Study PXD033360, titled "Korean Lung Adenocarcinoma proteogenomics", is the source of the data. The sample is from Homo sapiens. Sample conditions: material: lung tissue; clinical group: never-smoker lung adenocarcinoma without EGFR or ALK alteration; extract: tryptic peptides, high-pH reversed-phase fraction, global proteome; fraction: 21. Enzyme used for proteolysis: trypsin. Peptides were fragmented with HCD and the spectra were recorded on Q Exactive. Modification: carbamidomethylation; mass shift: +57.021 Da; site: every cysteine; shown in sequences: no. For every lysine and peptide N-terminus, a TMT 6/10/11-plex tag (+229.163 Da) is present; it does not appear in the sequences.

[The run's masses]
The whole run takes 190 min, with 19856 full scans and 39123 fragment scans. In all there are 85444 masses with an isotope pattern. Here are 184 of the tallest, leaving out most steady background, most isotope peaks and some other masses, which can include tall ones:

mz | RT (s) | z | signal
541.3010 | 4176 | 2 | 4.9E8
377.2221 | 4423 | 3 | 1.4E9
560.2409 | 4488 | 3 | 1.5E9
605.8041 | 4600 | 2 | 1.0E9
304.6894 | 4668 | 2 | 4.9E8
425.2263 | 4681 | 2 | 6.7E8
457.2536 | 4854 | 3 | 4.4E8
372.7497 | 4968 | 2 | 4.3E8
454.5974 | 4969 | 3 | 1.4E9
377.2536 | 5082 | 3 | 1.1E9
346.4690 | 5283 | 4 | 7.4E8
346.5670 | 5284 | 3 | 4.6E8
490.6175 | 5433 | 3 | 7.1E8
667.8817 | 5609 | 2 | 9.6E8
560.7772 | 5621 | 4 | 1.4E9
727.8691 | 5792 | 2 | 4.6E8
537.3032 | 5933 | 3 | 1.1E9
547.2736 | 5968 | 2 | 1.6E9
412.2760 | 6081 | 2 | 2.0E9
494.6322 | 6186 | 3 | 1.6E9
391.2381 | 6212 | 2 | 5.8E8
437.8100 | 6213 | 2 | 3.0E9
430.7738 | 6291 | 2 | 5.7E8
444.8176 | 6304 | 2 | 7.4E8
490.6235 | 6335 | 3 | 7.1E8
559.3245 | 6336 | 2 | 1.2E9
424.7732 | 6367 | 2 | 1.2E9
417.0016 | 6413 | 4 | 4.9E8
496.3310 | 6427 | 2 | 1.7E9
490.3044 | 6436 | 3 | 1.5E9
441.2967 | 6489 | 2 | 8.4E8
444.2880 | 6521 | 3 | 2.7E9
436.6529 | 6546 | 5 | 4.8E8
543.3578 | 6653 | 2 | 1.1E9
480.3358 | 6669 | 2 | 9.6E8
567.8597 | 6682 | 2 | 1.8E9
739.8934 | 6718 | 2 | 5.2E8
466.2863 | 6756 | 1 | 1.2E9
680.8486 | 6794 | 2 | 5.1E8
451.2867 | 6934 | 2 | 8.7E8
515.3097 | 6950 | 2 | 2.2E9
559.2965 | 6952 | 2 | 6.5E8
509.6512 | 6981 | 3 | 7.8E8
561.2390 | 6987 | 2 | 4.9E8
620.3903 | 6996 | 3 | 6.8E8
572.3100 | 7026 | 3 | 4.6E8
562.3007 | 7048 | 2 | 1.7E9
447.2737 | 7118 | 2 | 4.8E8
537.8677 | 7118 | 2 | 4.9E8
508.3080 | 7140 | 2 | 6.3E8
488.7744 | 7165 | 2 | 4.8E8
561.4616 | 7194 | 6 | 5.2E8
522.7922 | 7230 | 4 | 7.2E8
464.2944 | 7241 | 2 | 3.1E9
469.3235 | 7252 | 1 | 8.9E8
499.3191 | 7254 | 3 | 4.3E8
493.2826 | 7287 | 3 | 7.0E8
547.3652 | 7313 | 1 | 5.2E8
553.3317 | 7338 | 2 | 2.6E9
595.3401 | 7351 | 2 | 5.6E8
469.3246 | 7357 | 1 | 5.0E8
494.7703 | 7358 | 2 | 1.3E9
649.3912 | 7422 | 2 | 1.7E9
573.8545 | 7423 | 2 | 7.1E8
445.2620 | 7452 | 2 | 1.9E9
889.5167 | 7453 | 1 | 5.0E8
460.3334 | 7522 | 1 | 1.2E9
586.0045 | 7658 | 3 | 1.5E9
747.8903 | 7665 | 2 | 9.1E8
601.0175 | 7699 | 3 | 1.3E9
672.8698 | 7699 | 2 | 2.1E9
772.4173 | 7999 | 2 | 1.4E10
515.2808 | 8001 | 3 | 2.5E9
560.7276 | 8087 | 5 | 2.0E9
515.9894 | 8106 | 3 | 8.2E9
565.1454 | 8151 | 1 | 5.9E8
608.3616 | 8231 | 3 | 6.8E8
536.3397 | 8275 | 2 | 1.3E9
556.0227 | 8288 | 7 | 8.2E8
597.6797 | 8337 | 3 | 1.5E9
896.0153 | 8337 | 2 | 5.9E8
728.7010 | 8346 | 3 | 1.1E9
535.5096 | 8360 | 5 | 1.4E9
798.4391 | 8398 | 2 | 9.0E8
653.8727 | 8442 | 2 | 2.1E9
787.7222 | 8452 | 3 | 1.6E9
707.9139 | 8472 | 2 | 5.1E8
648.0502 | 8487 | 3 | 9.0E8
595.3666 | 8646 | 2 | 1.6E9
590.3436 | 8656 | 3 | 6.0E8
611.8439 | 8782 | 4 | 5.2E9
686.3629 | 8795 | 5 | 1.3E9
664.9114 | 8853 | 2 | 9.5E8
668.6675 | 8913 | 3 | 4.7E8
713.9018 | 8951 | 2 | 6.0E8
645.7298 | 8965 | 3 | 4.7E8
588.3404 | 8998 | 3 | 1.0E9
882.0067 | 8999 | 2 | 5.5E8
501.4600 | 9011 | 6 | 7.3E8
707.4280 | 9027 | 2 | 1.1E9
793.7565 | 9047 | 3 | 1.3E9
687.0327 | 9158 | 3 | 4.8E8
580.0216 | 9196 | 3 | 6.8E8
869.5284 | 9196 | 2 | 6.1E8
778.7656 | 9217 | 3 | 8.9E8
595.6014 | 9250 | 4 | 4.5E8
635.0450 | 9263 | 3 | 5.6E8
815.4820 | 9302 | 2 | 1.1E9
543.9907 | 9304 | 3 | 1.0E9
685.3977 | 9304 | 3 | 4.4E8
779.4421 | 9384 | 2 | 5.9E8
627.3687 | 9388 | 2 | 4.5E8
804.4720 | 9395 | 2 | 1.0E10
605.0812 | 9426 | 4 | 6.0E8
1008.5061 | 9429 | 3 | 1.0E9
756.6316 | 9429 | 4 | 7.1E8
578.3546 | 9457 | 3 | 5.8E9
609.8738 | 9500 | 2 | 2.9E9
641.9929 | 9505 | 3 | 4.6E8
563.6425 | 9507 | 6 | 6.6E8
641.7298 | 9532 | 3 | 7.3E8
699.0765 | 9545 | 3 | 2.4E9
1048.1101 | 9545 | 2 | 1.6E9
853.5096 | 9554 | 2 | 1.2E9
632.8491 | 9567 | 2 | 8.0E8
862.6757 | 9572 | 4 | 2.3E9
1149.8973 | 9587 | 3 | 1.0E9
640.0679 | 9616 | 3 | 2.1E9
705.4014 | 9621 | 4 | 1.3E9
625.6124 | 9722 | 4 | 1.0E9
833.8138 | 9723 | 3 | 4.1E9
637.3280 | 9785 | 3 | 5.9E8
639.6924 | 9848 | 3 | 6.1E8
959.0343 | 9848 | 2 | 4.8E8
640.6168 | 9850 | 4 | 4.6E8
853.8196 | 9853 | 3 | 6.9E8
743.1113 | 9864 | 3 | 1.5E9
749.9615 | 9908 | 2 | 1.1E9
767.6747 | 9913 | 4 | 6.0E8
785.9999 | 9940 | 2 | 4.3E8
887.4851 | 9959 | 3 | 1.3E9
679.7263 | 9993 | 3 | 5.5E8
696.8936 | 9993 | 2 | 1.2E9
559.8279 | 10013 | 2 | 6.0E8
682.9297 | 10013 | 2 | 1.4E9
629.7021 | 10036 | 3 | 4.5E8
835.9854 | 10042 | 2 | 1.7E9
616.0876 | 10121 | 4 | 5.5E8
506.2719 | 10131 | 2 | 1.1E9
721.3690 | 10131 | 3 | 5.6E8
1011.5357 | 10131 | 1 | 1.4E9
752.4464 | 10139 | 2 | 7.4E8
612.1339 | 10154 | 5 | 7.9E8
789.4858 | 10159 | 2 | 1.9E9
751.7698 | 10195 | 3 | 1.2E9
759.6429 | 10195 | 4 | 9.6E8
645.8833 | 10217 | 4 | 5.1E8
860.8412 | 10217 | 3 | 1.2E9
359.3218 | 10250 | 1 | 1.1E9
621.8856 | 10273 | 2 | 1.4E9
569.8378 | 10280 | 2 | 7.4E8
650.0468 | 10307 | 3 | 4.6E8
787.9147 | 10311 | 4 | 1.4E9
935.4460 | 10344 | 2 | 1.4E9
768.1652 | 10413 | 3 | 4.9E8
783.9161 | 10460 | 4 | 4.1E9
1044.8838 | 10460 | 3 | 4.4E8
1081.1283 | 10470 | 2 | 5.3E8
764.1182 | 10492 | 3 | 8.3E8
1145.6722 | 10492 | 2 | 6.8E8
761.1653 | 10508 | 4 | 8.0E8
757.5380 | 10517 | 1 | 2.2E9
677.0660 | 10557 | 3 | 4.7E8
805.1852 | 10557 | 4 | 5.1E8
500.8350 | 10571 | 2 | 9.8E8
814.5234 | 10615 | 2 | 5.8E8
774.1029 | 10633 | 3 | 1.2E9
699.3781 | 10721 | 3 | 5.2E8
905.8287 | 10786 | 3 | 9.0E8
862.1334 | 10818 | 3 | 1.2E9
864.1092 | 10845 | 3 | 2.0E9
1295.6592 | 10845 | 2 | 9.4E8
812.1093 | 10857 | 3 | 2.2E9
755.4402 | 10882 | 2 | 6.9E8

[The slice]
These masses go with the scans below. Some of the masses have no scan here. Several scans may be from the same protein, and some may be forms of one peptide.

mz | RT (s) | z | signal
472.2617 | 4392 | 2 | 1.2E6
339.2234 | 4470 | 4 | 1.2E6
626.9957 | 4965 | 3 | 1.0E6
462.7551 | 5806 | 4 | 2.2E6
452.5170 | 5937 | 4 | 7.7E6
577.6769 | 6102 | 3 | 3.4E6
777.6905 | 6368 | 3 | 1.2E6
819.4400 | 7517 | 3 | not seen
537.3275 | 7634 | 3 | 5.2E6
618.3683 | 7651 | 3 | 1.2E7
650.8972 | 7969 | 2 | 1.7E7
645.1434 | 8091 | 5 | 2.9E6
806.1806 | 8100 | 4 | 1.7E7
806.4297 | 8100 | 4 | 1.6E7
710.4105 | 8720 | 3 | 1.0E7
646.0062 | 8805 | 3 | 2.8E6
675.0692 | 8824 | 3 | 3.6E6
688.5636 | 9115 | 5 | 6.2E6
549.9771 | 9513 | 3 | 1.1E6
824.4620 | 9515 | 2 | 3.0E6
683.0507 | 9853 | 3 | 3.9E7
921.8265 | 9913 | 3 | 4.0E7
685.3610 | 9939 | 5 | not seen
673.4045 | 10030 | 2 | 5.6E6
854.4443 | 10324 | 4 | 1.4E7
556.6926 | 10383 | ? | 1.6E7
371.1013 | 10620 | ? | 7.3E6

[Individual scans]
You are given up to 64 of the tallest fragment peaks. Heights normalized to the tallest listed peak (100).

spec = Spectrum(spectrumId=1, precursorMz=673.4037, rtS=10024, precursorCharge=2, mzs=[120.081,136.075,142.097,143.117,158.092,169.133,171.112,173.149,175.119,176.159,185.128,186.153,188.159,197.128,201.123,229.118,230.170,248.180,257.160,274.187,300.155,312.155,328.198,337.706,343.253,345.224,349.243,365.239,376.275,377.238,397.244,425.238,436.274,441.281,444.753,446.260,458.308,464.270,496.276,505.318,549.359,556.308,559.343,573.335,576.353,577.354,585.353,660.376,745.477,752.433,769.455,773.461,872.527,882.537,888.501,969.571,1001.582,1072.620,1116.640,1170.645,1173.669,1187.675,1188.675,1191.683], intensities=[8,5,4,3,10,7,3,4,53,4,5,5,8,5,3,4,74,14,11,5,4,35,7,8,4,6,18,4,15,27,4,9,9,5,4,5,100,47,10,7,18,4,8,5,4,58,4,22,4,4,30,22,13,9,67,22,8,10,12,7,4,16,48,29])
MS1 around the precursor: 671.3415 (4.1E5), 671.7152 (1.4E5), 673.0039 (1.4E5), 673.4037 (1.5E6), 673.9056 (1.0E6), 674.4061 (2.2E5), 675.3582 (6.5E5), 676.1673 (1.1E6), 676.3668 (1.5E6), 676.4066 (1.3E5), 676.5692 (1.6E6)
Leading candidate: FSLPVDLAVR
Confidence: 99%
Other candidates: none in contention
Source protein: RUN domain-containing protein 1 (RUNDC1, Q96C34)
Fragment assignments:
120.08,F immonium
143.12,internal AV-CO
158.09,y1-NH3
169.13,internal PV-CO
171.11,internal AV
175.12,y1
185.13,internal LA
197.13,internal PV
201.12,internal SL
229.12,internal DL
230.17,cleaved tag
257.16,y2-NH3
274.19,y2
300.16,internal DLA
312.16,internal PVD
328.20,y3-NH3
345.22,y3
349.24,a1
377.24,b1
397.24,internal SLPV
425.24,internal LPVD
436.27,a2
441.28,y4-NH3
446.26,b2-H2O
458.31,y4
464.27,b2
496.28,internal PVDLA
549.36,a3
556.31,y5-NH3
559.34,b3-H2O
573.34,y5
577.35,b3
752.43,y7-NH3
769.46,y7
882.54,y8
888.50,b6
969.57,y9
1001.58,b7
1072.62,b8

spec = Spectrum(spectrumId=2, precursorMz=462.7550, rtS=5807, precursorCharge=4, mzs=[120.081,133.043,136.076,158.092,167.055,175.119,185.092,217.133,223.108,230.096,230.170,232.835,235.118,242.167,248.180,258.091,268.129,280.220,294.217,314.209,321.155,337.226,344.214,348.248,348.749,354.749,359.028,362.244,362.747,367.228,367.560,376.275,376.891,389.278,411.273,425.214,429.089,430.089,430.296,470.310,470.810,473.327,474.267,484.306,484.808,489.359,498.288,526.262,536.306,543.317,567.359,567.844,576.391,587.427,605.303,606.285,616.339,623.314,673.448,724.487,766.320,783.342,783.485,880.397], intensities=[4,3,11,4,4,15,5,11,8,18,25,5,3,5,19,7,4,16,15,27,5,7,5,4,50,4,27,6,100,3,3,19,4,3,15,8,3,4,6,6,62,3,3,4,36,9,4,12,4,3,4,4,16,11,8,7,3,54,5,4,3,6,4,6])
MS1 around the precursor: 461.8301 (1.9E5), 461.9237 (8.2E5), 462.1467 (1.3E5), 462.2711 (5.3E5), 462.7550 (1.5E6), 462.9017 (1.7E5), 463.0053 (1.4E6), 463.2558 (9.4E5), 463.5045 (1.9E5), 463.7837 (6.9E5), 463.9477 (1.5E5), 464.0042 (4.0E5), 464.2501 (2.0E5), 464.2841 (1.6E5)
Leading candidate: KHPFPCPTSYR
Confidence: 99%
Other candidates: none in contention
Source protein: NADPH--cytochrome P450 reductase (POR, P16435)
Fragment assignments:
120.08,F immonium
133.04,C(cam) immonium
136.08,Y immonium
158.09,y1-NH3
175.12,y1
230.10,internal PC-CO
230.17,cleaved tag
235.12,internal HP
242.17,b2³⁺
258.09,internal PC
294.22,b1²⁺
321.16,y2-NH3
362.75,b2²⁺
411.27,b3²⁺
425.21,y3
484.81,b4²⁺
526.26,y4
587.43,b1
605.30,y5-H2O
606.29,y5-NH3
623.31,y5
724.49,b2
766.32,y6-NH3
783.34,y6
880.40,y7

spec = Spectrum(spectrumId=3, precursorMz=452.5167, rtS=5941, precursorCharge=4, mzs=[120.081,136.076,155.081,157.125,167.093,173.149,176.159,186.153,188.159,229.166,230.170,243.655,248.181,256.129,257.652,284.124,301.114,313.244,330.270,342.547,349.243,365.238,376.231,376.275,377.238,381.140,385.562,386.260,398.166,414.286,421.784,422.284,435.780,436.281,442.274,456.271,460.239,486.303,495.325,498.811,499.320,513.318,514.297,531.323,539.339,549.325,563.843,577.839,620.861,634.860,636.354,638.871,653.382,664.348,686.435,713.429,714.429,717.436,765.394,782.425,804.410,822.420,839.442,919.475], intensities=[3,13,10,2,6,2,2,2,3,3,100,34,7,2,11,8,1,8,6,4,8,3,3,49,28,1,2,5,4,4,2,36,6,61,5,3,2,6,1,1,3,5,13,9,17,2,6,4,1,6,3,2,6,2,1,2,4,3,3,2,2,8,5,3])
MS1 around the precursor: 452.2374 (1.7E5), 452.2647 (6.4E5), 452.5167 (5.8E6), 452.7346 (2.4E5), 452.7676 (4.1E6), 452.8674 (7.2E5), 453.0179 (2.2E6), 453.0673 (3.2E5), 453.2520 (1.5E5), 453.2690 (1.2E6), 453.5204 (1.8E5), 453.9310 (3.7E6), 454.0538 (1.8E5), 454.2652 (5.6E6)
Leading candidate: FHKPGENYK
Confidence: 99%
Other candidates: none in contention
Source protein: Glutamine--tRNA ligase (QARS1, P47897)
Fragment assignments:
120.08,F immonium
136.08,Y immonium
155.08,internal PG
230.17,cleaved tag
257.65,b2²⁺
284.12,internal PGE
301.11,internal GEN
342.55,b5³⁺
349.24,a1
376.28,y1
377.24,b1
385.56,b6³⁺
398.17,internal PGEN
436.28,b3²⁺
460.24,y6-NH3²⁺
486.30,a2
495.33,internal HK
513.32,b5²⁺
514.30,b2
539.34,y2
577.84,b6²⁺
634.86,b7²⁺
636.35,y3-NH3
638.87,y7-NH3²⁺
653.38,y3
765.39,y4-NH3
782.43,y4
822.42,y5-NH3
839.44,y5
919.48,y6-NH3

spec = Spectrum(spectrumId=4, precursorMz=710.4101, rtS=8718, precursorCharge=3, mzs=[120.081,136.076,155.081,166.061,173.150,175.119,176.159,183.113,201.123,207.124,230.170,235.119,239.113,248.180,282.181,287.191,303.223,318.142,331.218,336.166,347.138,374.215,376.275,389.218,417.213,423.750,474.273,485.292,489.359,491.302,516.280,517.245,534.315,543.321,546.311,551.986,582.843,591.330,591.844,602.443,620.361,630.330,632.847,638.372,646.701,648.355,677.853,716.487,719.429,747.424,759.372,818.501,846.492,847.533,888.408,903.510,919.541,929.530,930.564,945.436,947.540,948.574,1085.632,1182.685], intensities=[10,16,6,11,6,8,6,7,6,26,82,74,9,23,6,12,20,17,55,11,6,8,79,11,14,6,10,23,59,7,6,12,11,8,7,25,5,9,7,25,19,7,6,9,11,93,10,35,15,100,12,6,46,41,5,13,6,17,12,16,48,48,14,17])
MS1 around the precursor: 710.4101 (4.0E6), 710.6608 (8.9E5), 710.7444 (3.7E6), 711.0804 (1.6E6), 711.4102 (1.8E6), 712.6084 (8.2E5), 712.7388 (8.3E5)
Leading candidate: TPGYVVTPHTMNLLK
Confidence: 99%
Other candidates: none in contention
Source protein: Glutamine--tRNA ligase (QARS1, P47897)
Fragment assignments:
136.08,Y immonium
155.08,internal PG
183.11,internal VT-H2O
201.12,internal VT
207.12,internal PH-CO
230.17,cleaved tag
235.12,internal PH
239.11,internal HT
303.22,a1
318.14,internal PGY
331.22,b1
336.17,internal TPH
347.14,internal TMN
376.28,y1
417.21,internal PGYV
485.29,b3
489.36,y2
516.28,internal PGYVV
534.32,y7-H2O²⁺
543.32,y7²⁺
582.84,y8-H2O²⁺
591.33,b9²⁺
591.84,y8²⁺
602.44,y3
620.36,a4
632.85,b10-H2O²⁺
648.36,b4
716.49,y4
719.43,a5
747.42,b5
818.50,a6
846.49,b6
847.53,y5
919.54,a7
929.53,b7-H2O
930.56,y6-H2O
947.54,b7
948.57,y6
1085.63,y7
1182.69,y8

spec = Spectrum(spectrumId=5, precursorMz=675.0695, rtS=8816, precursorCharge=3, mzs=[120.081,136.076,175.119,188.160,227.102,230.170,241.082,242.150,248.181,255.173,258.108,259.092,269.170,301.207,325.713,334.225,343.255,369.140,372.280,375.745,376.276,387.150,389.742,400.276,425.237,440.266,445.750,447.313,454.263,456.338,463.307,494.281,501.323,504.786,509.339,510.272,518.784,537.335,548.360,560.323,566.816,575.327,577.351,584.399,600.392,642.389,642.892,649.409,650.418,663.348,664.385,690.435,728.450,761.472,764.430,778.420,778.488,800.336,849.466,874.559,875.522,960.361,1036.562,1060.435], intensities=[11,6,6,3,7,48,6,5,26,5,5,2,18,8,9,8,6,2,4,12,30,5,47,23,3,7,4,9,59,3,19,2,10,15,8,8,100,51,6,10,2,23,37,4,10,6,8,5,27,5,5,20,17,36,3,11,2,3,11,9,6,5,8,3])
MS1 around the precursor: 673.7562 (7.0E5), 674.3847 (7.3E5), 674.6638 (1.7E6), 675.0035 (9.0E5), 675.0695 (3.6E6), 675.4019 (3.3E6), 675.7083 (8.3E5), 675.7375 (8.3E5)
Leading candidate: AVHLQEELIAINSK
Confidence: 99%
Other candidates: none in contention
Source protein: Centriole and centriolar satellite protein OFD1 (OFD1, O75665)
Fragment assignments:
230.17,cleaved tag
241.08,internal EE-H2O
242.15,internal LQ
258.11,internal QE
259.09,internal EE
269.17,b3²⁺
301.21,b1
325.71,b4²⁺
369.14,internal QEE-H2O
372.28,a2
376.28,y1
387.15,internal QEE
389.74,b5²⁺
400.28,b2
445.75,b6-NH3²⁺
454.26,b6²⁺
463.31,y2
509.34,a3
510.27,b7-NH3²⁺
518.78,b7²⁺
537.34,b3
560.32,y3-NH3
566.82,b8-NH3²⁺
575.33,b8²⁺
577.35,y3
650.42,b4
690.44,y4
761.47,y5
874.56,y6
1036.56,b7

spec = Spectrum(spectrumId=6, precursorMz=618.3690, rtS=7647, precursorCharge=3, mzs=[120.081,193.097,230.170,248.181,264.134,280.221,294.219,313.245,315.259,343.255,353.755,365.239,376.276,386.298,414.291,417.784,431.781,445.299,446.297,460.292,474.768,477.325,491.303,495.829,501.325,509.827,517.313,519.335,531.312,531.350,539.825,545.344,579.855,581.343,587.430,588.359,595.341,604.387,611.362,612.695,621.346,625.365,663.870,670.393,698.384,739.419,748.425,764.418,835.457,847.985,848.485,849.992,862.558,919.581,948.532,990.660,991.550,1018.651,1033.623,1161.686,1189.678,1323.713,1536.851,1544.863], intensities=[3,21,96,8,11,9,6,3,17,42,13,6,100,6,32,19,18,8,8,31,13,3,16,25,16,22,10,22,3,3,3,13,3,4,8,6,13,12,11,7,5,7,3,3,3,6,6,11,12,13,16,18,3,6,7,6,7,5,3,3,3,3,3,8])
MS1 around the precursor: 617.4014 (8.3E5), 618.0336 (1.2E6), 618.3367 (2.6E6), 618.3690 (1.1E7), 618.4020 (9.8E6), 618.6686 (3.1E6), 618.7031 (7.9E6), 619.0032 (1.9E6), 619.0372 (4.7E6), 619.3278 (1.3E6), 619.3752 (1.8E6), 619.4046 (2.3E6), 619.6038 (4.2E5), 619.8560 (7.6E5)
Leading candidate: KFQGVACLDK
Confidence: 99%
Other candidates: none in contention
Source protein: Myeloid cell nuclear differentiation antigen (MNDA, P41218)
Fragment assignments:
120.08,F immonium
230.17,cleaved tag
294.22,b1²⁺
376.28,y1
431.78,b3²⁺
460.29,b4²⁺
491.30,y2
509.83,b5²⁺
545.34,b6²⁺
587.43,b1
604.39,y3
612.70,precursor-NH3³⁺
625.37,b7²⁺
739.42,b9²⁺
764.42,y4
835.46,y5
862.56,b3
919.58,b4
991.55,y7
1018.65,b5

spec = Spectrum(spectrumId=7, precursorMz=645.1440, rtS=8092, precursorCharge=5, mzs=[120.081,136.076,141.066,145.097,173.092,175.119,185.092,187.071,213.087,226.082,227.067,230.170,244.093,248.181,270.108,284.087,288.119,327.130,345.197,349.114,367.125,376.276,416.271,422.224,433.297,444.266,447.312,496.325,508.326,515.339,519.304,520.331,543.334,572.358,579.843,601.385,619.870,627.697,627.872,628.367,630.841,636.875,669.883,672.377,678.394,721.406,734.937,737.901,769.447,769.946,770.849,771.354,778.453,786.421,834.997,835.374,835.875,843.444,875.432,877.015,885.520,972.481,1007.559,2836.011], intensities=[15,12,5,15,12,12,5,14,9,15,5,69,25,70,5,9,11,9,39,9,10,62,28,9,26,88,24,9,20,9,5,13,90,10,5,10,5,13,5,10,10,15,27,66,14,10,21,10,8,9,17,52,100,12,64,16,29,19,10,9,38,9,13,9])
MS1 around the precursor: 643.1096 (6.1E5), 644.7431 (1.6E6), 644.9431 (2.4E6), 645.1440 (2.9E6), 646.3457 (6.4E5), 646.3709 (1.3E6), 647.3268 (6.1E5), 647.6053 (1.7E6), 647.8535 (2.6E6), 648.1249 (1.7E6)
Leading candidate: DVVENGETADQTLSLM[+15.9949]EQLRGEALK as its M+1 isotope
Confidence: 90%
Other candidates: none in contention
Source protein: Glutamine--tRNA ligase (QARS1, P47897)
Fragment assignments:
230.17,cleaved tag
270.11,internal GET-H2O
288.12,internal GET
345.20,b1
376.28,y1
416.27,a2
444.27,b2
508.33,y7²⁺
515.34,a3
543.33,b3
572.36,y8²⁺
627.87,y9-H2O²⁺
628.37,y9-NH3²⁺
636.88,y9²⁺
672.38,b4
786.42,b5
843.44,b6
972.48,b7

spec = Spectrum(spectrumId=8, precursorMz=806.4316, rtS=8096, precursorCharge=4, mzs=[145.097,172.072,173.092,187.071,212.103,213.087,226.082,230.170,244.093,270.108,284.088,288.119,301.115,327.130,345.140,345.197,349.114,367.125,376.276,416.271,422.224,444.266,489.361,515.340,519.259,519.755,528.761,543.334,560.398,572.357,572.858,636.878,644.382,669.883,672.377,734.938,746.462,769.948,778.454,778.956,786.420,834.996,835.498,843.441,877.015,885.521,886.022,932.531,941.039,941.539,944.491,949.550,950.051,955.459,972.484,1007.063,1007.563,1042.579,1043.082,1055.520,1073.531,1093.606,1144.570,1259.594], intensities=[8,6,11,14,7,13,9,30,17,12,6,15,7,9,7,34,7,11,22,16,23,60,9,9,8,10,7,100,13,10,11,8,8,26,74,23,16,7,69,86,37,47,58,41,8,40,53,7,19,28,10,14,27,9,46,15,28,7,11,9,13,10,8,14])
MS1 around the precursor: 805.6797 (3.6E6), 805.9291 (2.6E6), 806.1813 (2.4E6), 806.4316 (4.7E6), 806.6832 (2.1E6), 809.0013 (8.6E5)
Leading candidate: DVVENGETADQTLSLM[+15.9949]EQLRGEALK as its M+2 isotope
Confidence: 90%
Other candidates: none in contention
Source protein: Glutamine--tRNA ligase (QARS1, P47897)
Fragment assignments:
145.10,internal TA-CO
172.07,internal NG
173.09,internal TA
187.07,internal GE
226.08,internal EN-H2O
230.17,cleaved tag
244.09,internal EN
270.11,internal GET-H2O
288.12,internal GET
301.12,internal ENG
327.13,internal DQT-H2O
345.14,internal DQT
345.20,b1
376.28,y1
416.27,a2
444.27,b2
489.36,y2
515.34,a3
543.33,b3
560.40,y3
572.36,y8²⁺
572.86,y8²⁺ isotope
636.88,y9²⁺
644.38,a4
672.38,b4
746.46,y5
786.42,b5
843.44,b6
944.49,a7
955.46,b7-NH3
972.48,b7
1055.52,b8-H2O
1073.53,b8
1144.57,b9
1259.59,b10

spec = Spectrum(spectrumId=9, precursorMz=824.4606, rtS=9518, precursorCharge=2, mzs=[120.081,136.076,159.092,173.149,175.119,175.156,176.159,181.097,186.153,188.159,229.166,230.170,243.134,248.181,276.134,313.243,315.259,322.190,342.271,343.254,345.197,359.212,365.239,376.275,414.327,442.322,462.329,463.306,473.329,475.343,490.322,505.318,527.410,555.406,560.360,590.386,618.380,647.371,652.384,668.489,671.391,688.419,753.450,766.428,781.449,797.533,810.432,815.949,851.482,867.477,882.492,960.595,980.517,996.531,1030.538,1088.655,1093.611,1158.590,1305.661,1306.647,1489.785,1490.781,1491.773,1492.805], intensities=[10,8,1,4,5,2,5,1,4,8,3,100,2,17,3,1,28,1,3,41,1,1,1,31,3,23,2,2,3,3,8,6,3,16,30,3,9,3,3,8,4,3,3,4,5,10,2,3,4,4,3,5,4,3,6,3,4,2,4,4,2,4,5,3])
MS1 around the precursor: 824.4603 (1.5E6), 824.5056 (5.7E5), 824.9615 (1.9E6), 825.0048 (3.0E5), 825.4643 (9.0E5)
Leading candidate: IFQYTNFEK
Confidence: 99%
Other candidates: none in contention
Source protein: Geranylgeranyl transferase type-1 subunit beta (PGGT1B, P53609)
Fragment assignments:
120.08,F immonium
136.08,Y immonium
230.17,cleaved tag
315.26,a1
343.25,b1
376.28,y1
462.33,a2
490.32,b2
505.32,y2
590.39,a3
618.38,b3
652.38,y3
753.45,a4
766.43,y4
781.45,b4
815.95,precursor-NH3²⁺
867.48,y5
882.49,b5
996.53,b6
1030.54,y6
1158.59,y7
1305.66,y8
Apparently also in the isolation window: IVILEYQPSK, charge 2, m/z 824.51; its peaks: b2 442.32, y2 463.31, b3 555.41, y3 560.36, b4 668.49, y4 688.42, b5 797.53, y5 851.48, b6 960.60, y6 980.52, b7 1088.66, y7 1093.61

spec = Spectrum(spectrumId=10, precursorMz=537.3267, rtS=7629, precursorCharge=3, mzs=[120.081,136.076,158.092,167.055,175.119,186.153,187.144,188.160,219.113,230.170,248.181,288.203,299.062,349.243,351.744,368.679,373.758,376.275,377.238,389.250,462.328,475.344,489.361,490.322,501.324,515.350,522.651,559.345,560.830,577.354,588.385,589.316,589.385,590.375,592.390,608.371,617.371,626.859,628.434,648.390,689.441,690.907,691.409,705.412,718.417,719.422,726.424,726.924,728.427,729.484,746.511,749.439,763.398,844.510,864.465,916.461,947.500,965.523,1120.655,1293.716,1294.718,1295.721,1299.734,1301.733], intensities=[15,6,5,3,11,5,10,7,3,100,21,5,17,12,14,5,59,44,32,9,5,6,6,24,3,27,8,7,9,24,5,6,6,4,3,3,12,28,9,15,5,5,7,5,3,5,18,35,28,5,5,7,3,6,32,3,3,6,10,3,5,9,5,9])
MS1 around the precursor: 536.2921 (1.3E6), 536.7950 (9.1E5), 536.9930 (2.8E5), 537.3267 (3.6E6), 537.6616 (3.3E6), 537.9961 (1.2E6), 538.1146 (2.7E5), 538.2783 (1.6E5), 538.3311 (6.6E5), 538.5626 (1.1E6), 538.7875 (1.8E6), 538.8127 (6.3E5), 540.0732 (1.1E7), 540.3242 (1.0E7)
Leading candidate: FISATDTIRK
Confidence: 99%
Other candidates: none in contention
Source protein: Vacuolar protein sorting-associated protein 51 homolog (VPS51, Q9UID3)
Fragment assignments:
120.08,F immonium
230.17,cleaved tag
349.24,a1
373.76,y4²⁺
376.28,y1
377.24,b1
462.33,a2
490.32,b2
515.35,y2-NH3
559.35,b3-H2O
560.83,y8²⁺
577.35,b3
608.37,y9-H2O²⁺
617.37,y9²⁺
628.43,y3-NH3
648.39,b4
729.48,y4-NH3
746.51,y4
749.44,b5
844.51,y5-NH3
864.47,b6
947.50,b7-H2O
1120.66,y8

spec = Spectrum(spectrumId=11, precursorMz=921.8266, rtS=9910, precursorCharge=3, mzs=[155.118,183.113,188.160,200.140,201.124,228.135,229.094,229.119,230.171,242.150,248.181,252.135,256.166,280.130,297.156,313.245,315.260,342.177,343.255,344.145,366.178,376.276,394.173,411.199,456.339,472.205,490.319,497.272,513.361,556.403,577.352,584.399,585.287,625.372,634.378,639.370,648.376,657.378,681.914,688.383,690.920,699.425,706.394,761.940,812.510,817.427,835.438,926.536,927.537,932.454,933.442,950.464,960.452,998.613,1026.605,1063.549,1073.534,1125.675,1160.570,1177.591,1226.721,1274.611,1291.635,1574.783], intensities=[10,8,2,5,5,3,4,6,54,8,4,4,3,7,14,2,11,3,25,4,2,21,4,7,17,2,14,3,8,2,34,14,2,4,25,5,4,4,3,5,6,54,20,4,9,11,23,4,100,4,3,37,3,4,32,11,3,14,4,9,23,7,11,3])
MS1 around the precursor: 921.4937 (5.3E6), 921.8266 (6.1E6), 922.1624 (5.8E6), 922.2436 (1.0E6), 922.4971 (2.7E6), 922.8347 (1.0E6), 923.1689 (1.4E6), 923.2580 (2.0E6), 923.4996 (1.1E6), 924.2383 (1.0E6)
Leading candidate: ILGADLDVVM[+15.9949]SLNNLDEESNK
Confidence: 90%
Other candidates: none in contention
Source protein: NADPH--cytochrome P450 reductase (POR, P16435)
Fragment assignments:
183.11,internal SL-H2O
200.14,internal LN-CO
201.12,internal SL
228.14,internal LN
229.09,internal NN
229.12,internal DL
230.17,cleaved tag
242.15,internal LGA
315.26,a1
342.18,internal LNN
343.26,b1
344.15,internal DLD
376.28,y1
456.34,b2
472.21,internal NLDE
490.32,y2
513.36,b3
556.40,a4
577.35,y3
584.40,b4
688.38,y4-H2O
699.43,b5
706.39,y4
812.51,b6
817.43,y5-H2O
835.44,y5
927.54,b7
932.45,y6-H2O
933.44,y6-NH3
950.46,y6
998.61,a8
1026.61,b8
1063.55,y7
1125.68,b9
1160.57,y8-NH3
1177.59,y8
1274.61,y9-NH3
1291.64,y9
1574.78,y12-CH4SO

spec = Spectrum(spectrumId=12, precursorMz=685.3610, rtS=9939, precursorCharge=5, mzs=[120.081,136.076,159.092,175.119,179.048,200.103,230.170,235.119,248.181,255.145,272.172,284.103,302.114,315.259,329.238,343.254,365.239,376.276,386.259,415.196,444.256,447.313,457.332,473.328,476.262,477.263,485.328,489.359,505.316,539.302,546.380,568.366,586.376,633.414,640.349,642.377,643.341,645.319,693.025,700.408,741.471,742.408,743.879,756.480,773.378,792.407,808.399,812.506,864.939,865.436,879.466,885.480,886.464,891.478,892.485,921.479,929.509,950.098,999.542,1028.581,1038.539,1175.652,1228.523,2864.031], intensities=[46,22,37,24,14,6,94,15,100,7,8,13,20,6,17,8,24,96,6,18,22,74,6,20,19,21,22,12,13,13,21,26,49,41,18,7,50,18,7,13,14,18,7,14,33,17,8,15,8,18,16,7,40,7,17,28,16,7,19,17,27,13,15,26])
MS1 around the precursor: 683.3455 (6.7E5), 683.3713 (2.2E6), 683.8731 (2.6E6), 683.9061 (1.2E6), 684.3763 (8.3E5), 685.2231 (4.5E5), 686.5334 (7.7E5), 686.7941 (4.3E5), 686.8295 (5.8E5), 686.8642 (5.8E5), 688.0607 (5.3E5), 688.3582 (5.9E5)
Leading candidate: VGVTVAQTTMEPHLLEACVRDVLNDTAPR as its M+1 isotope
Confidence: 98%
Other candidates: none in contention
Source protein: Glutamine--tRNA ligase (QARS1, P47897)
Fragment assignments:
175.12,y1
230.17,cleaved tag
255.15,y2-NH3
272.17,y2
329.24,b1
386.26,b2
444.26,y4
457.33,a3
485.33,b3
568.37,b4-H2O
586.38,b4
743.88,y13²⁺
756.48,b6
808.40,y14²⁺
864.94,y15²⁺
865.44,y15²⁺ isotope
879.47,b22³⁺
885.48,y8
921.48,y16²⁺
1038.54,y18²⁺

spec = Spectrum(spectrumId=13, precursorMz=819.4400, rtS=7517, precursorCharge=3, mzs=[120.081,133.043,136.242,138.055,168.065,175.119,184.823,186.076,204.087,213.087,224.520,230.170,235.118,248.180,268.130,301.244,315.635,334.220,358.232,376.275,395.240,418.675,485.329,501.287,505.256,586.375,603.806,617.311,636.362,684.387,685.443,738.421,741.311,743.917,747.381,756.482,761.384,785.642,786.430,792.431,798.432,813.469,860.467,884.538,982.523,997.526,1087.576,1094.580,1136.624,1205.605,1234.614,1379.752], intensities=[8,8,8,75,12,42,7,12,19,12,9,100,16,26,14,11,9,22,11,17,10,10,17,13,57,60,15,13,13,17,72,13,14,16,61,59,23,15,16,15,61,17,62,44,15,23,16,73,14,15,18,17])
Leading candidate: VGVTVAQTTM[+15.9949]EPHLLEACVR
Confidence: 90%
Other candidates: none in contention
Source protein: Glutamine--tRNA ligase (QARS1, P47897)
Fragment assignments:
133.04,C(cam) immonium
175.12,y1
230.17,cleaved tag
235.12,internal PH
301.24,a1
485.33,b3
505.26,y4
586.38,b4
603.81,y10-NH3²⁺
685.44,b5
747.38,y6
756.48,b6
860.47,y7
884.54,b7
997.53,y8
1094.58,y9
1205.61,y10-H2O

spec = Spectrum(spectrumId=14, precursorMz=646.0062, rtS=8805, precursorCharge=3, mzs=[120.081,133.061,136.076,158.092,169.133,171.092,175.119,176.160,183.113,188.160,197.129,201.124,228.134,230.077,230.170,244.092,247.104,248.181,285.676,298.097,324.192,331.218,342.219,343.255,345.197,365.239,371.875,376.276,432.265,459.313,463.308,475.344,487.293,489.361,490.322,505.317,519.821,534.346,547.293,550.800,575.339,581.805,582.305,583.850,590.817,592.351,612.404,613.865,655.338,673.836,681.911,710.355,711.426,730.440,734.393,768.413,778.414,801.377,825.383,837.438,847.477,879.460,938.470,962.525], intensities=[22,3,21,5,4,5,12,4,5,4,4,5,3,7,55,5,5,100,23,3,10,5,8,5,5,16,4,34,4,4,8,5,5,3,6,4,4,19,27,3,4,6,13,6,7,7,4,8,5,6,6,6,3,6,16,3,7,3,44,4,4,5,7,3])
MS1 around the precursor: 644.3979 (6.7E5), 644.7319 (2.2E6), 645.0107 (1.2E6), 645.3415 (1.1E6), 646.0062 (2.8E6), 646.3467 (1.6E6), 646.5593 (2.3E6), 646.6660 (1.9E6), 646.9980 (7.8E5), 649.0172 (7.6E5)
Leading candidate: FIEDLNM[+15.9949]YEASK as its M+2 isotope
Confidence: 98%
Other candidates: none in contention
Source protein: LIM domain-containing protein 1 (LIMD1, Q9UGP4)
Fragment assignments:
120.08,F immonium
136.08,Y immonium
230.17,cleaved tag
376.28,y1
463.31,y2
490.32,b2
534.35,y3
734.39,b4
847.48,b5

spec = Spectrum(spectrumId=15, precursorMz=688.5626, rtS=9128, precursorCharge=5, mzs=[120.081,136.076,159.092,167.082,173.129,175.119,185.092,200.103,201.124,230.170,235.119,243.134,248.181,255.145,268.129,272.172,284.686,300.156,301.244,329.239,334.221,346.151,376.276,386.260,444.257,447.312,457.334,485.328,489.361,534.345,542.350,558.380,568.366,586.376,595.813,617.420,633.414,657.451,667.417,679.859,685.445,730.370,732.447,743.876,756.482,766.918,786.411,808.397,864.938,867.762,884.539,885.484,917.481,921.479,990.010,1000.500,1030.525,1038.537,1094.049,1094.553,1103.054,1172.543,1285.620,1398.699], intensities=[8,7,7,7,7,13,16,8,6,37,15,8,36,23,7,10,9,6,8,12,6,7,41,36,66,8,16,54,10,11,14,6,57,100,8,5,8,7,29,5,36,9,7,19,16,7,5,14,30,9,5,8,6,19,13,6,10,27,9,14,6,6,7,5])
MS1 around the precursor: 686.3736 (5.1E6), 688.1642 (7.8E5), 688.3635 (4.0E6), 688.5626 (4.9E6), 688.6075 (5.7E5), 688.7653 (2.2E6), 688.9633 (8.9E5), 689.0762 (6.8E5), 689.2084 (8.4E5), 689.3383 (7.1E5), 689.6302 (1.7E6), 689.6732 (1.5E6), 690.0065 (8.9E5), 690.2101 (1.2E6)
Leading candidate: VGVTVAQTTM[+15.9949]EPHLLEACVRDVLNDTAPR as its M+1 isotope
Confidence: 99%
Other candidates: none in contention
Source protein: Glutamine--tRNA ligase (QARS1, P47897)
Fragment assignments:
173.13,internal VT-CO
175.12,y1
200.10,internal AQ
201.12,internal VT
230.17,cleaved tag
235.12,internal PH
243.13,internal LE
255.15,y2-NH3
272.17,y2
301.24,a1
329.24,b1
386.26,b2
444.26,y4
457.33,a3
485.33,b3
558.38,a4
568.37,b4-H2O
586.38,b4
657.45,a5
685.45,b5
743.88,y13²⁺
756.48,b6
786.41,y7
808.40,y14²⁺
864.94,y15²⁺
884.54,b7
885.48,y8
921.48,y16²⁺
990.01,y17²⁺
1000.50,y9
1038.54,y18²⁺
1094.05,y19-H2O²⁺
1094.55,y19-NH3²⁺
1103.05,y19²⁺

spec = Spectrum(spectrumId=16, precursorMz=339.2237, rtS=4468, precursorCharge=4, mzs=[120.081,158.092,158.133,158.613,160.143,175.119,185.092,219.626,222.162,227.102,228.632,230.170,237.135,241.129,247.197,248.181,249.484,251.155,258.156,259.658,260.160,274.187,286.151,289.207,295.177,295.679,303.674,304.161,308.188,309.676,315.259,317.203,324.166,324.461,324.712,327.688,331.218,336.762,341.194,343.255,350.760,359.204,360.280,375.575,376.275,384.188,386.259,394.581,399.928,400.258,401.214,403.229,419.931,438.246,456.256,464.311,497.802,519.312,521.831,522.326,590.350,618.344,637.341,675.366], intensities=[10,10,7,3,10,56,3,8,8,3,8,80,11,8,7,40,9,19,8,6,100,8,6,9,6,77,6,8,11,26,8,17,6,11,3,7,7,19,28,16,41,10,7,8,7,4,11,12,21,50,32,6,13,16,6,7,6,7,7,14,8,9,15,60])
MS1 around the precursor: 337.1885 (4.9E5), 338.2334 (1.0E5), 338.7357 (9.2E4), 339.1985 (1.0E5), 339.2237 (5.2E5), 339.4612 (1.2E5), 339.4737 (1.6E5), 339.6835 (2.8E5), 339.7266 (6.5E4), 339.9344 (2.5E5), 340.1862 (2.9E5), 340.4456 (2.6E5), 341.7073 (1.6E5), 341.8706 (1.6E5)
Leading candidate: IKPRPER
Confidence: 99%
Other candidates: none in contention
Source protein: RNA polymerase II subunit A C-terminal domain phosphatase SSU72 (SSU72, Q9NP77)
Fragment assignments:
158.09,y1-NH3
175.12,y1
230.17,cleaved tag
286.15,y2-H2O
304.16,y2
315.26,a1
327.69,y5²⁺
343.26,b1
350.76,b2²⁺
384.19,y3-NH3
401.21,y3
497.80,y6-NH3²⁺
637.34,y5-NH3

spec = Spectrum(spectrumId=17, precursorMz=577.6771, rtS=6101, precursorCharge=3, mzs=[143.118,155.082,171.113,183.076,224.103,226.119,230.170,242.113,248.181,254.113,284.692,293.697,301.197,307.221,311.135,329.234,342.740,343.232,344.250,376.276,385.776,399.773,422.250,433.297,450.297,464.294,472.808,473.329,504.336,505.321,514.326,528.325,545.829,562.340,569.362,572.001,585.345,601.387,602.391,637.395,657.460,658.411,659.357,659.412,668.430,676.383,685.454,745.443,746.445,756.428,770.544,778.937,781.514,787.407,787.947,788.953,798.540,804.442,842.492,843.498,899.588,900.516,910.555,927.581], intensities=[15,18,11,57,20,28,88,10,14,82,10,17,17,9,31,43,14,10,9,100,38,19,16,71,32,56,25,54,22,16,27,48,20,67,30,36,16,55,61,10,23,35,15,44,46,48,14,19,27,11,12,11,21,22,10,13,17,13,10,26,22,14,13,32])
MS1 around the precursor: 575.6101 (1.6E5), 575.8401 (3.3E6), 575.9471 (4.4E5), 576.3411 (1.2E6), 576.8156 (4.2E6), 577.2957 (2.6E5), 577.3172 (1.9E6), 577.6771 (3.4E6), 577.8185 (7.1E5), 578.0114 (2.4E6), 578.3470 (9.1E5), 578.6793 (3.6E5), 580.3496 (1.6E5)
Leading candidate: RVTVLEQNGEK
Confidence: 99%
Other candidates: none in contention
Source protein: Charged multivesicular body protein 7 (CHMP7, Q8WUX9)
Fragment assignments:
230.17,cleaved tag
284.69,b3-H2O²⁺
293.70,b3²⁺
343.23,b4²⁺
376.28,y1
399.77,b5²⁺
464.29,b6²⁺
505.32,y2
528.33,b7²⁺
562.34,y3
569.36,b3-NH3
572.00,precursor-NH3³⁺
585.35,b8²⁺
657.46,a4
659.36,y4-NH3
668.43,b4-NH3
676.38,y4
685.45,b4
770.54,a5
781.51,b5-NH3
787.41,y5-NH3
798.54,b5
804.44,y5
899.59,a6
910.56,b6-NH3
927.58,b6

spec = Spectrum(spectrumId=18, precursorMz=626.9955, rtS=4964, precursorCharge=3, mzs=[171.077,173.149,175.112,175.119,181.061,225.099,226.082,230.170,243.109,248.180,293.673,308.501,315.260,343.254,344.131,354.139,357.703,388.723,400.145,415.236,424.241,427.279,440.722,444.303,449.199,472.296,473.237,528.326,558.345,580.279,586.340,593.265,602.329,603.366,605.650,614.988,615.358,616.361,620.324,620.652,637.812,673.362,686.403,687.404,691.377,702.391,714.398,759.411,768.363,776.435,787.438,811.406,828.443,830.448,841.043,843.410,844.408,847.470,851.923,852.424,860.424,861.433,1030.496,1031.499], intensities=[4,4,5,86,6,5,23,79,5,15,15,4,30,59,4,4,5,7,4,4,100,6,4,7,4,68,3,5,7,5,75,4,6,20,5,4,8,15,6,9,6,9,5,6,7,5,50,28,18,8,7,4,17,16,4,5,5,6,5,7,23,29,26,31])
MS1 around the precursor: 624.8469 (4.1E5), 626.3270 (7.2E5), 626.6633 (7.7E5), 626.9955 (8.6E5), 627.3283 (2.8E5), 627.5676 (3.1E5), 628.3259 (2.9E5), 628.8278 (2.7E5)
Leading candidate: IENQNSDAGSSTIRR as its M+2 isotope
Confidence: 99%
Other candidates: none in contention
Source protein: Zinc finger FYVE domain-containing protein 26 (ZFYVE26, Q68DK2)
Fragment assignments:
175.12,y1
230.17,cleaved tag
243.11,internal NQ
315.26,a1
343.25,b1
388.72,y7²⁺
415.24,y8-H2O²⁺
424.24,y8²⁺
427.28,y3-NH3
444.30,y3
472.30,b2
473.24,y9-NH3²⁺
528.33,y4-NH3
558.35,a3
586.34,b3
615.36,y5-NH3
616.36,y5-NH3 isotope
620.32,precursor-H2O³⁺
620.65,precursor-NH3³⁺
637.81,y12-NH3²⁺
686.40,a4
687.40,a4 isotope
702.39,y6-NH3
714.40,b4
759.41,y7-NH3
776.44,y7
811.41,b5-NH3
828.44,b5
830.45,y8-NH3
843.41,b14-NH3²⁺
847.47,y8
851.92,b14²⁺
852.42,b14²⁺ isotope
1030.50,b7
1031.50,b7 isotope

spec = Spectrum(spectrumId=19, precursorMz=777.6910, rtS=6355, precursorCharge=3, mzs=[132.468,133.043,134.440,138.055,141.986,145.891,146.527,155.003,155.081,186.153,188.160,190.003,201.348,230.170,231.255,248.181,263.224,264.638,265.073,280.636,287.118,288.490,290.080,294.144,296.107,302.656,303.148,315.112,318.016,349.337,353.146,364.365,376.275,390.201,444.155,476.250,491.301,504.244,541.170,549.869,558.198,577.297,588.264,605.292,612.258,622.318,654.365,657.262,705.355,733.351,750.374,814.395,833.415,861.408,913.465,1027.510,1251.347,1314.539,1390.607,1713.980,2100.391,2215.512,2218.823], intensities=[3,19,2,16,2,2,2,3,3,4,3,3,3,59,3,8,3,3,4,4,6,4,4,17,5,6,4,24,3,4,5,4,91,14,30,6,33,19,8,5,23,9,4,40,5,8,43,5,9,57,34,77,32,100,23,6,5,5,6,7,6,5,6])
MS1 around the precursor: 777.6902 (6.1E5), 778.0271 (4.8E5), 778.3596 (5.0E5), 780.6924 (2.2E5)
Leading candidate: CNTQQPGCENVCYDK
Confidence: 99%
Other candidates: none in contention
Source protein: Gap junction alpha-1 protein (GJA1, P17302)
Fragment assignments:
133.04,C(cam) immonium
155.08,internal PG
230.17,cleaved tag
290.08,internal CE
315.11,internal PGC
376.28,y1
390.20,b1
444.16,internal PGCE
476.25,a2
491.30,y2
504.24,b2
558.20,internal PGCEN
577.30,a3
588.26,b3-NH3
605.29,b3
654.37,y3
657.26,internal PGCENV
705.36,a4
733.35,b4
814.40,y4
833.42,a5
861.41,b5
913.47,y5
1027.51,y6

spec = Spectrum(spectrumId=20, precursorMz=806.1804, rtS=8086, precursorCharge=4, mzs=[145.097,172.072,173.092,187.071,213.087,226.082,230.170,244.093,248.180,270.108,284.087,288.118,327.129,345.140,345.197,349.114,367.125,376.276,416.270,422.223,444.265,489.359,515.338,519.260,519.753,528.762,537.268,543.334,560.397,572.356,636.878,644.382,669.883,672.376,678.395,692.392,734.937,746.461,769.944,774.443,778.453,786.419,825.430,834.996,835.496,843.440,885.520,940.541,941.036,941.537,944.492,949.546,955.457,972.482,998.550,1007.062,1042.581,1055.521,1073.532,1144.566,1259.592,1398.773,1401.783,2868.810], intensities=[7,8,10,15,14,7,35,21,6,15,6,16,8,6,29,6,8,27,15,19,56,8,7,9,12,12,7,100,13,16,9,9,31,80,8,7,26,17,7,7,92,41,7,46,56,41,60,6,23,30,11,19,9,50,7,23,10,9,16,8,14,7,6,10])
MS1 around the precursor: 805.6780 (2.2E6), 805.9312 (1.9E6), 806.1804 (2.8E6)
Leading candidate: DVVENGETADQTLSLM[+15.9949]EQLRGEALK as its M+1 isotope
Confidence: 90%
Other candidates: none in contention
Source protein: Glutamine--tRNA ligase (QARS1, P47897)
Fragment assignments:
145.10,internal TA-CO
172.07,internal NG
173.09,internal TA
187.07,internal GE
226.08,internal EN-H2O
230.17,cleaved tag
244.09,internal EN
270.11,internal GET-H2O
288.12,internal GET
327.13,internal DQT-H2O
345.14,internal DQT
345.20,b1
376.28,y1
416.27,a2
444.27,b2
489.36,y2
515.34,a3
543.33,b3
560.40,y3
572.36,y8²⁺
636.88,y9²⁺
644.38,a4
672.38,b4
746.46,y5
786.42,b5
825.43,b6-H2O
843.44,b6
944.49,a7
955.46,b7-NH3
972.48,b7
1055.52,b8-H2O
1073.53,b8
1144.57,b9
1259.59,b10
1401.78,y10-H2O

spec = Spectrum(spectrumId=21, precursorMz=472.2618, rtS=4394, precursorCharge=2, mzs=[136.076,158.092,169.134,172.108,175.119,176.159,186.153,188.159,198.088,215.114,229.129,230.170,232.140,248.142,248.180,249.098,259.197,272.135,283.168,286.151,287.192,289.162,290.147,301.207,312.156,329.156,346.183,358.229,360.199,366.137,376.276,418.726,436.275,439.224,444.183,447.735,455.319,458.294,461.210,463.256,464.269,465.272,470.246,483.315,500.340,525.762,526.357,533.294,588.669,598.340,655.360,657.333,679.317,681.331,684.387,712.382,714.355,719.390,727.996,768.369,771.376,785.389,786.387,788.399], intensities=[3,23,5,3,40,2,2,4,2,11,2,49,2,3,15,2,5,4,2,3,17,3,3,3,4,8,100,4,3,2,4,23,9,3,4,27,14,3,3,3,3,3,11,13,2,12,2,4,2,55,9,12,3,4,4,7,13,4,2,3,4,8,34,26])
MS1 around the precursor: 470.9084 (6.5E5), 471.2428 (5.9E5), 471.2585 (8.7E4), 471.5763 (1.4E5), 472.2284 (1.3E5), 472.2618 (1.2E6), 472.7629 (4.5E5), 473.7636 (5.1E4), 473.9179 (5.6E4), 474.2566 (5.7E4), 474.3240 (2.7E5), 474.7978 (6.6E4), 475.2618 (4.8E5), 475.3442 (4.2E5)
Leading candidate: GPVN[+0.9840]GGGR
Confidence: 99%
Other candidates: none in contention
Source protein: LIM domain-containing protein 1 (LIMD1, Q9UGP4)
Fragment assignments:
158.09,y1-NH3
175.12,y1
215.11,y2-NH3
230.17,cleaved tag
232.14,y2
259.20,a1
272.14,y3-NH3
287.19,b1
289.16,y3
312.16,internal PVN[+0.9840]
329.16,y4-NH3
346.18,y4
444.18,y5-NH3
455.32,a3
461.21,y5
463.26,precursor-H2O²⁺
483.32,b3
598.34,b4
655.36,b5
657.33,y7
684.39,a6
712.38,b6

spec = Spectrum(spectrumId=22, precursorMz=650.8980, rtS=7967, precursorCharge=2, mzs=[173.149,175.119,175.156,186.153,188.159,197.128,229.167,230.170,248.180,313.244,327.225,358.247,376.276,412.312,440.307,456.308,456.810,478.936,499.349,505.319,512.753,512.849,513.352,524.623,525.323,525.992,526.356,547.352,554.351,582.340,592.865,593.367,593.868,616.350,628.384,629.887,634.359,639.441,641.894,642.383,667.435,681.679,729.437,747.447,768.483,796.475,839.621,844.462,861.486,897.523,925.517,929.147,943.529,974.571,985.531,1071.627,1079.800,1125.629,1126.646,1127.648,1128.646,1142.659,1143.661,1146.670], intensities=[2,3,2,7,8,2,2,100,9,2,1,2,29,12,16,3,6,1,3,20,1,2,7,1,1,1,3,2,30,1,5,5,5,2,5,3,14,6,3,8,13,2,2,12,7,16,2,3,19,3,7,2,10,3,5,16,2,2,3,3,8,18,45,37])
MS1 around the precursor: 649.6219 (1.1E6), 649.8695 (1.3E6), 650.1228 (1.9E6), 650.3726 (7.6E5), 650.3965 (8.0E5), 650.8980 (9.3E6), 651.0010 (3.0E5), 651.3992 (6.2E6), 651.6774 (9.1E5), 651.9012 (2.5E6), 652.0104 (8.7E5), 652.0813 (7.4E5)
Leading candidate: PLNLEEK
Confidence: 90%
Other candidates: none in contention
Fragment assignments:
230.17,cleaved tag
327.23,b1
376.28,y1
412.31,a2
440.31,b2
505.32,y2
526.36,a3
554.35,b3
616.35,y3-H2O
634.36,y3
639.44,a4
641.89,precursor-H2O²⁺
642.38,precursor-NH3²⁺
667.44,b4
729.44,y4-H2O
747.45,y4
768.48,a5
796.48,b5
844.46,y5-NH3
861.49,y5
897.52,a6
925.52,b6
974.57,y6

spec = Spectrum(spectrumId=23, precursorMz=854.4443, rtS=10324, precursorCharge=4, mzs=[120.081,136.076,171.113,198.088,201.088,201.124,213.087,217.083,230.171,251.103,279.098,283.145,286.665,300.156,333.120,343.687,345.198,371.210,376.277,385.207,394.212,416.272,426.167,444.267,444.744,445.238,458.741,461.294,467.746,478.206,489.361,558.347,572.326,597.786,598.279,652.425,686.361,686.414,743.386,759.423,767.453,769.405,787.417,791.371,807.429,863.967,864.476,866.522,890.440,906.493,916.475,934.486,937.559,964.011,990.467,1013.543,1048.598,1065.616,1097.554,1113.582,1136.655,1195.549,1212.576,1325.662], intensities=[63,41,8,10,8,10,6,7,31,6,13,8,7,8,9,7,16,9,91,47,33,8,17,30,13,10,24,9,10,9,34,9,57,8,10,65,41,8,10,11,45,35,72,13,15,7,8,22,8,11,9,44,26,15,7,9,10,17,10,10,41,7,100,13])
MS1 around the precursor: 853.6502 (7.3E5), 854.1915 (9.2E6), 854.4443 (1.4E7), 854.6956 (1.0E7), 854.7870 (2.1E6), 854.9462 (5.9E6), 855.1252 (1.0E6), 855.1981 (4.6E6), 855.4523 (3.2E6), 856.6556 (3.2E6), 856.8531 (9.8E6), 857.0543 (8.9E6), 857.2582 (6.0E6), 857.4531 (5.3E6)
Leading candidate: DVQNTFYDIVAELGAM[+15.9949]EHAQAVDYIK
Confidence: 90%
Other candidates: none in contention
Source protein: NADPH--cytochrome P450 reductase (POR, P16435)
Fragment assignments:
120.08,F immonium
136.08,Y immonium
171.11,internal VA
201.09,internal AE
230.17,cleaved tag
251.10,internal YD-CO
279.10,internal YD
300.16,internal VAE
345.20,b1
376.28,y1
416.27,a2
426.17,internal FYD
444.27,b2
489.36,y2
572.33,b3
652.43,y3
759.42,a5
767.45,y4
769.41,b5-H2O
787.42,b5
866.52,y5
906.49,a6
916.48,b6-H2O
934.49,b6
937.56,y6
1048.60,y7-NH3
1065.62,y7
1097.55,b7
1136.66,y8
1195.55,b8-NH3
1212.58,b8
1325.66,b9

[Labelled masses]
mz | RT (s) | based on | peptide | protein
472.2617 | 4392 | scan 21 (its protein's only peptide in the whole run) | GPVN[+0.9840]GGGR | LIMD1 (rests on one peptide)
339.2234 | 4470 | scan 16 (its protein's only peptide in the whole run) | IKPRPER | SSU72 (rests on one peptide)
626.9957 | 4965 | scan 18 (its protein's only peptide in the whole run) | IENQNSDAGSSTIRR as its M+2 isotope | ZFYVE26 (rests on one peptide)
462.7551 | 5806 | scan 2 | KHPFPCPTSYR | POR
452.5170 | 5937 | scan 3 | FHKPGENYK | QARS1
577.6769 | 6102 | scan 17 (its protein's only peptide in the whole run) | RVTVLEQNGEK | CHMP7 (rests on one peptide)
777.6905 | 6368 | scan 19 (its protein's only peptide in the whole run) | CNTQQPGCENVCYDK | GJA1 (rests on one peptide)
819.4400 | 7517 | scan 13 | VGVTVAQTTM[+15.9949]EPHLLEACVR | QARS1
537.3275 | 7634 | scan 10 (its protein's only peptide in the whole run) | FISATDTIRK | VPS51 (rests on one peptide)
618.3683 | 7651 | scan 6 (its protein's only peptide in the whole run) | KFQGVACLDK | MNDA (rests on one peptide)
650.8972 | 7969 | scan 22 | PLNLEEK | -
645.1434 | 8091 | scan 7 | DVVENGETADQTLSLM[+15.9949]EQLRGEALK as its M+1 isotope | QARS1
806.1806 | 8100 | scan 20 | DVVENGETADQTLSLM[+15.9949]EQLRGEALK as its M+1 isotope | QARS1
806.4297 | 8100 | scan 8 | DVVENGETADQTLSLM[+15.9949]EQLRGEALK as its M+2 isotope | QARS1
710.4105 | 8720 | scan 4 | TPGYVVTPHTMNLLK | QARS1
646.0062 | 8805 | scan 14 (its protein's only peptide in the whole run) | FIEDLNM[+15.9949]YEASK as its M+2 isotope | LIMD1 (rests on one peptide)
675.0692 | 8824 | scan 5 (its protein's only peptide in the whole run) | AVHLQEELIAINSK | OFD1 (rests on one peptide)
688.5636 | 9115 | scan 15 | VGVTVAQTTM[+15.9949]EPHLLEACVRDVLNDTAPR as its M+1 isotope | QARS1
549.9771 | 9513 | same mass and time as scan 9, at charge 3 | IFQYTNFEK | PGGT1B
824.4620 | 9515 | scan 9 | IFQYTNFEK | PGGT1B
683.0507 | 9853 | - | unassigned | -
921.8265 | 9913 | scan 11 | ILGADLDVVM[+15.9949]SLNNLDEESNK | POR
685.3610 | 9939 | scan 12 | VGVTVAQTTMEPHLLEACVRDVLNDTAPR as its M+1 isotope | QARS1
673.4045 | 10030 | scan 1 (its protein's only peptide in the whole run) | FSLPVDLAVR | RUNDC1 (rests on one peptide)
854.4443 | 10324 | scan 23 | DVQNTFYDIVAELGAM[+15.9949]EHAQAVDYIK | POR
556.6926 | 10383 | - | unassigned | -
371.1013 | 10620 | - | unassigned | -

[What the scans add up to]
- Scans 2, 11 and 23: 3 peptides of NADPH--cytochrome P450 reductase (POR, P16435). These scans cover residues 337-368 and 638-663 of its 677 residues.
- Scans 3, 4, 7, 8, 12, 13, 15 and 20: 5 peptides of Glutamine--tRNA ligase (QARS1, P47897). These scans cover residues 206-254 and 539-567 of its 775 residues.
- Scans 14 and 21: 2 peptides of LIM domain-containing protein 1 (LIMD1, Q9UGP4). These scans cover residues 14-25 and 76-83 of its 676 residues.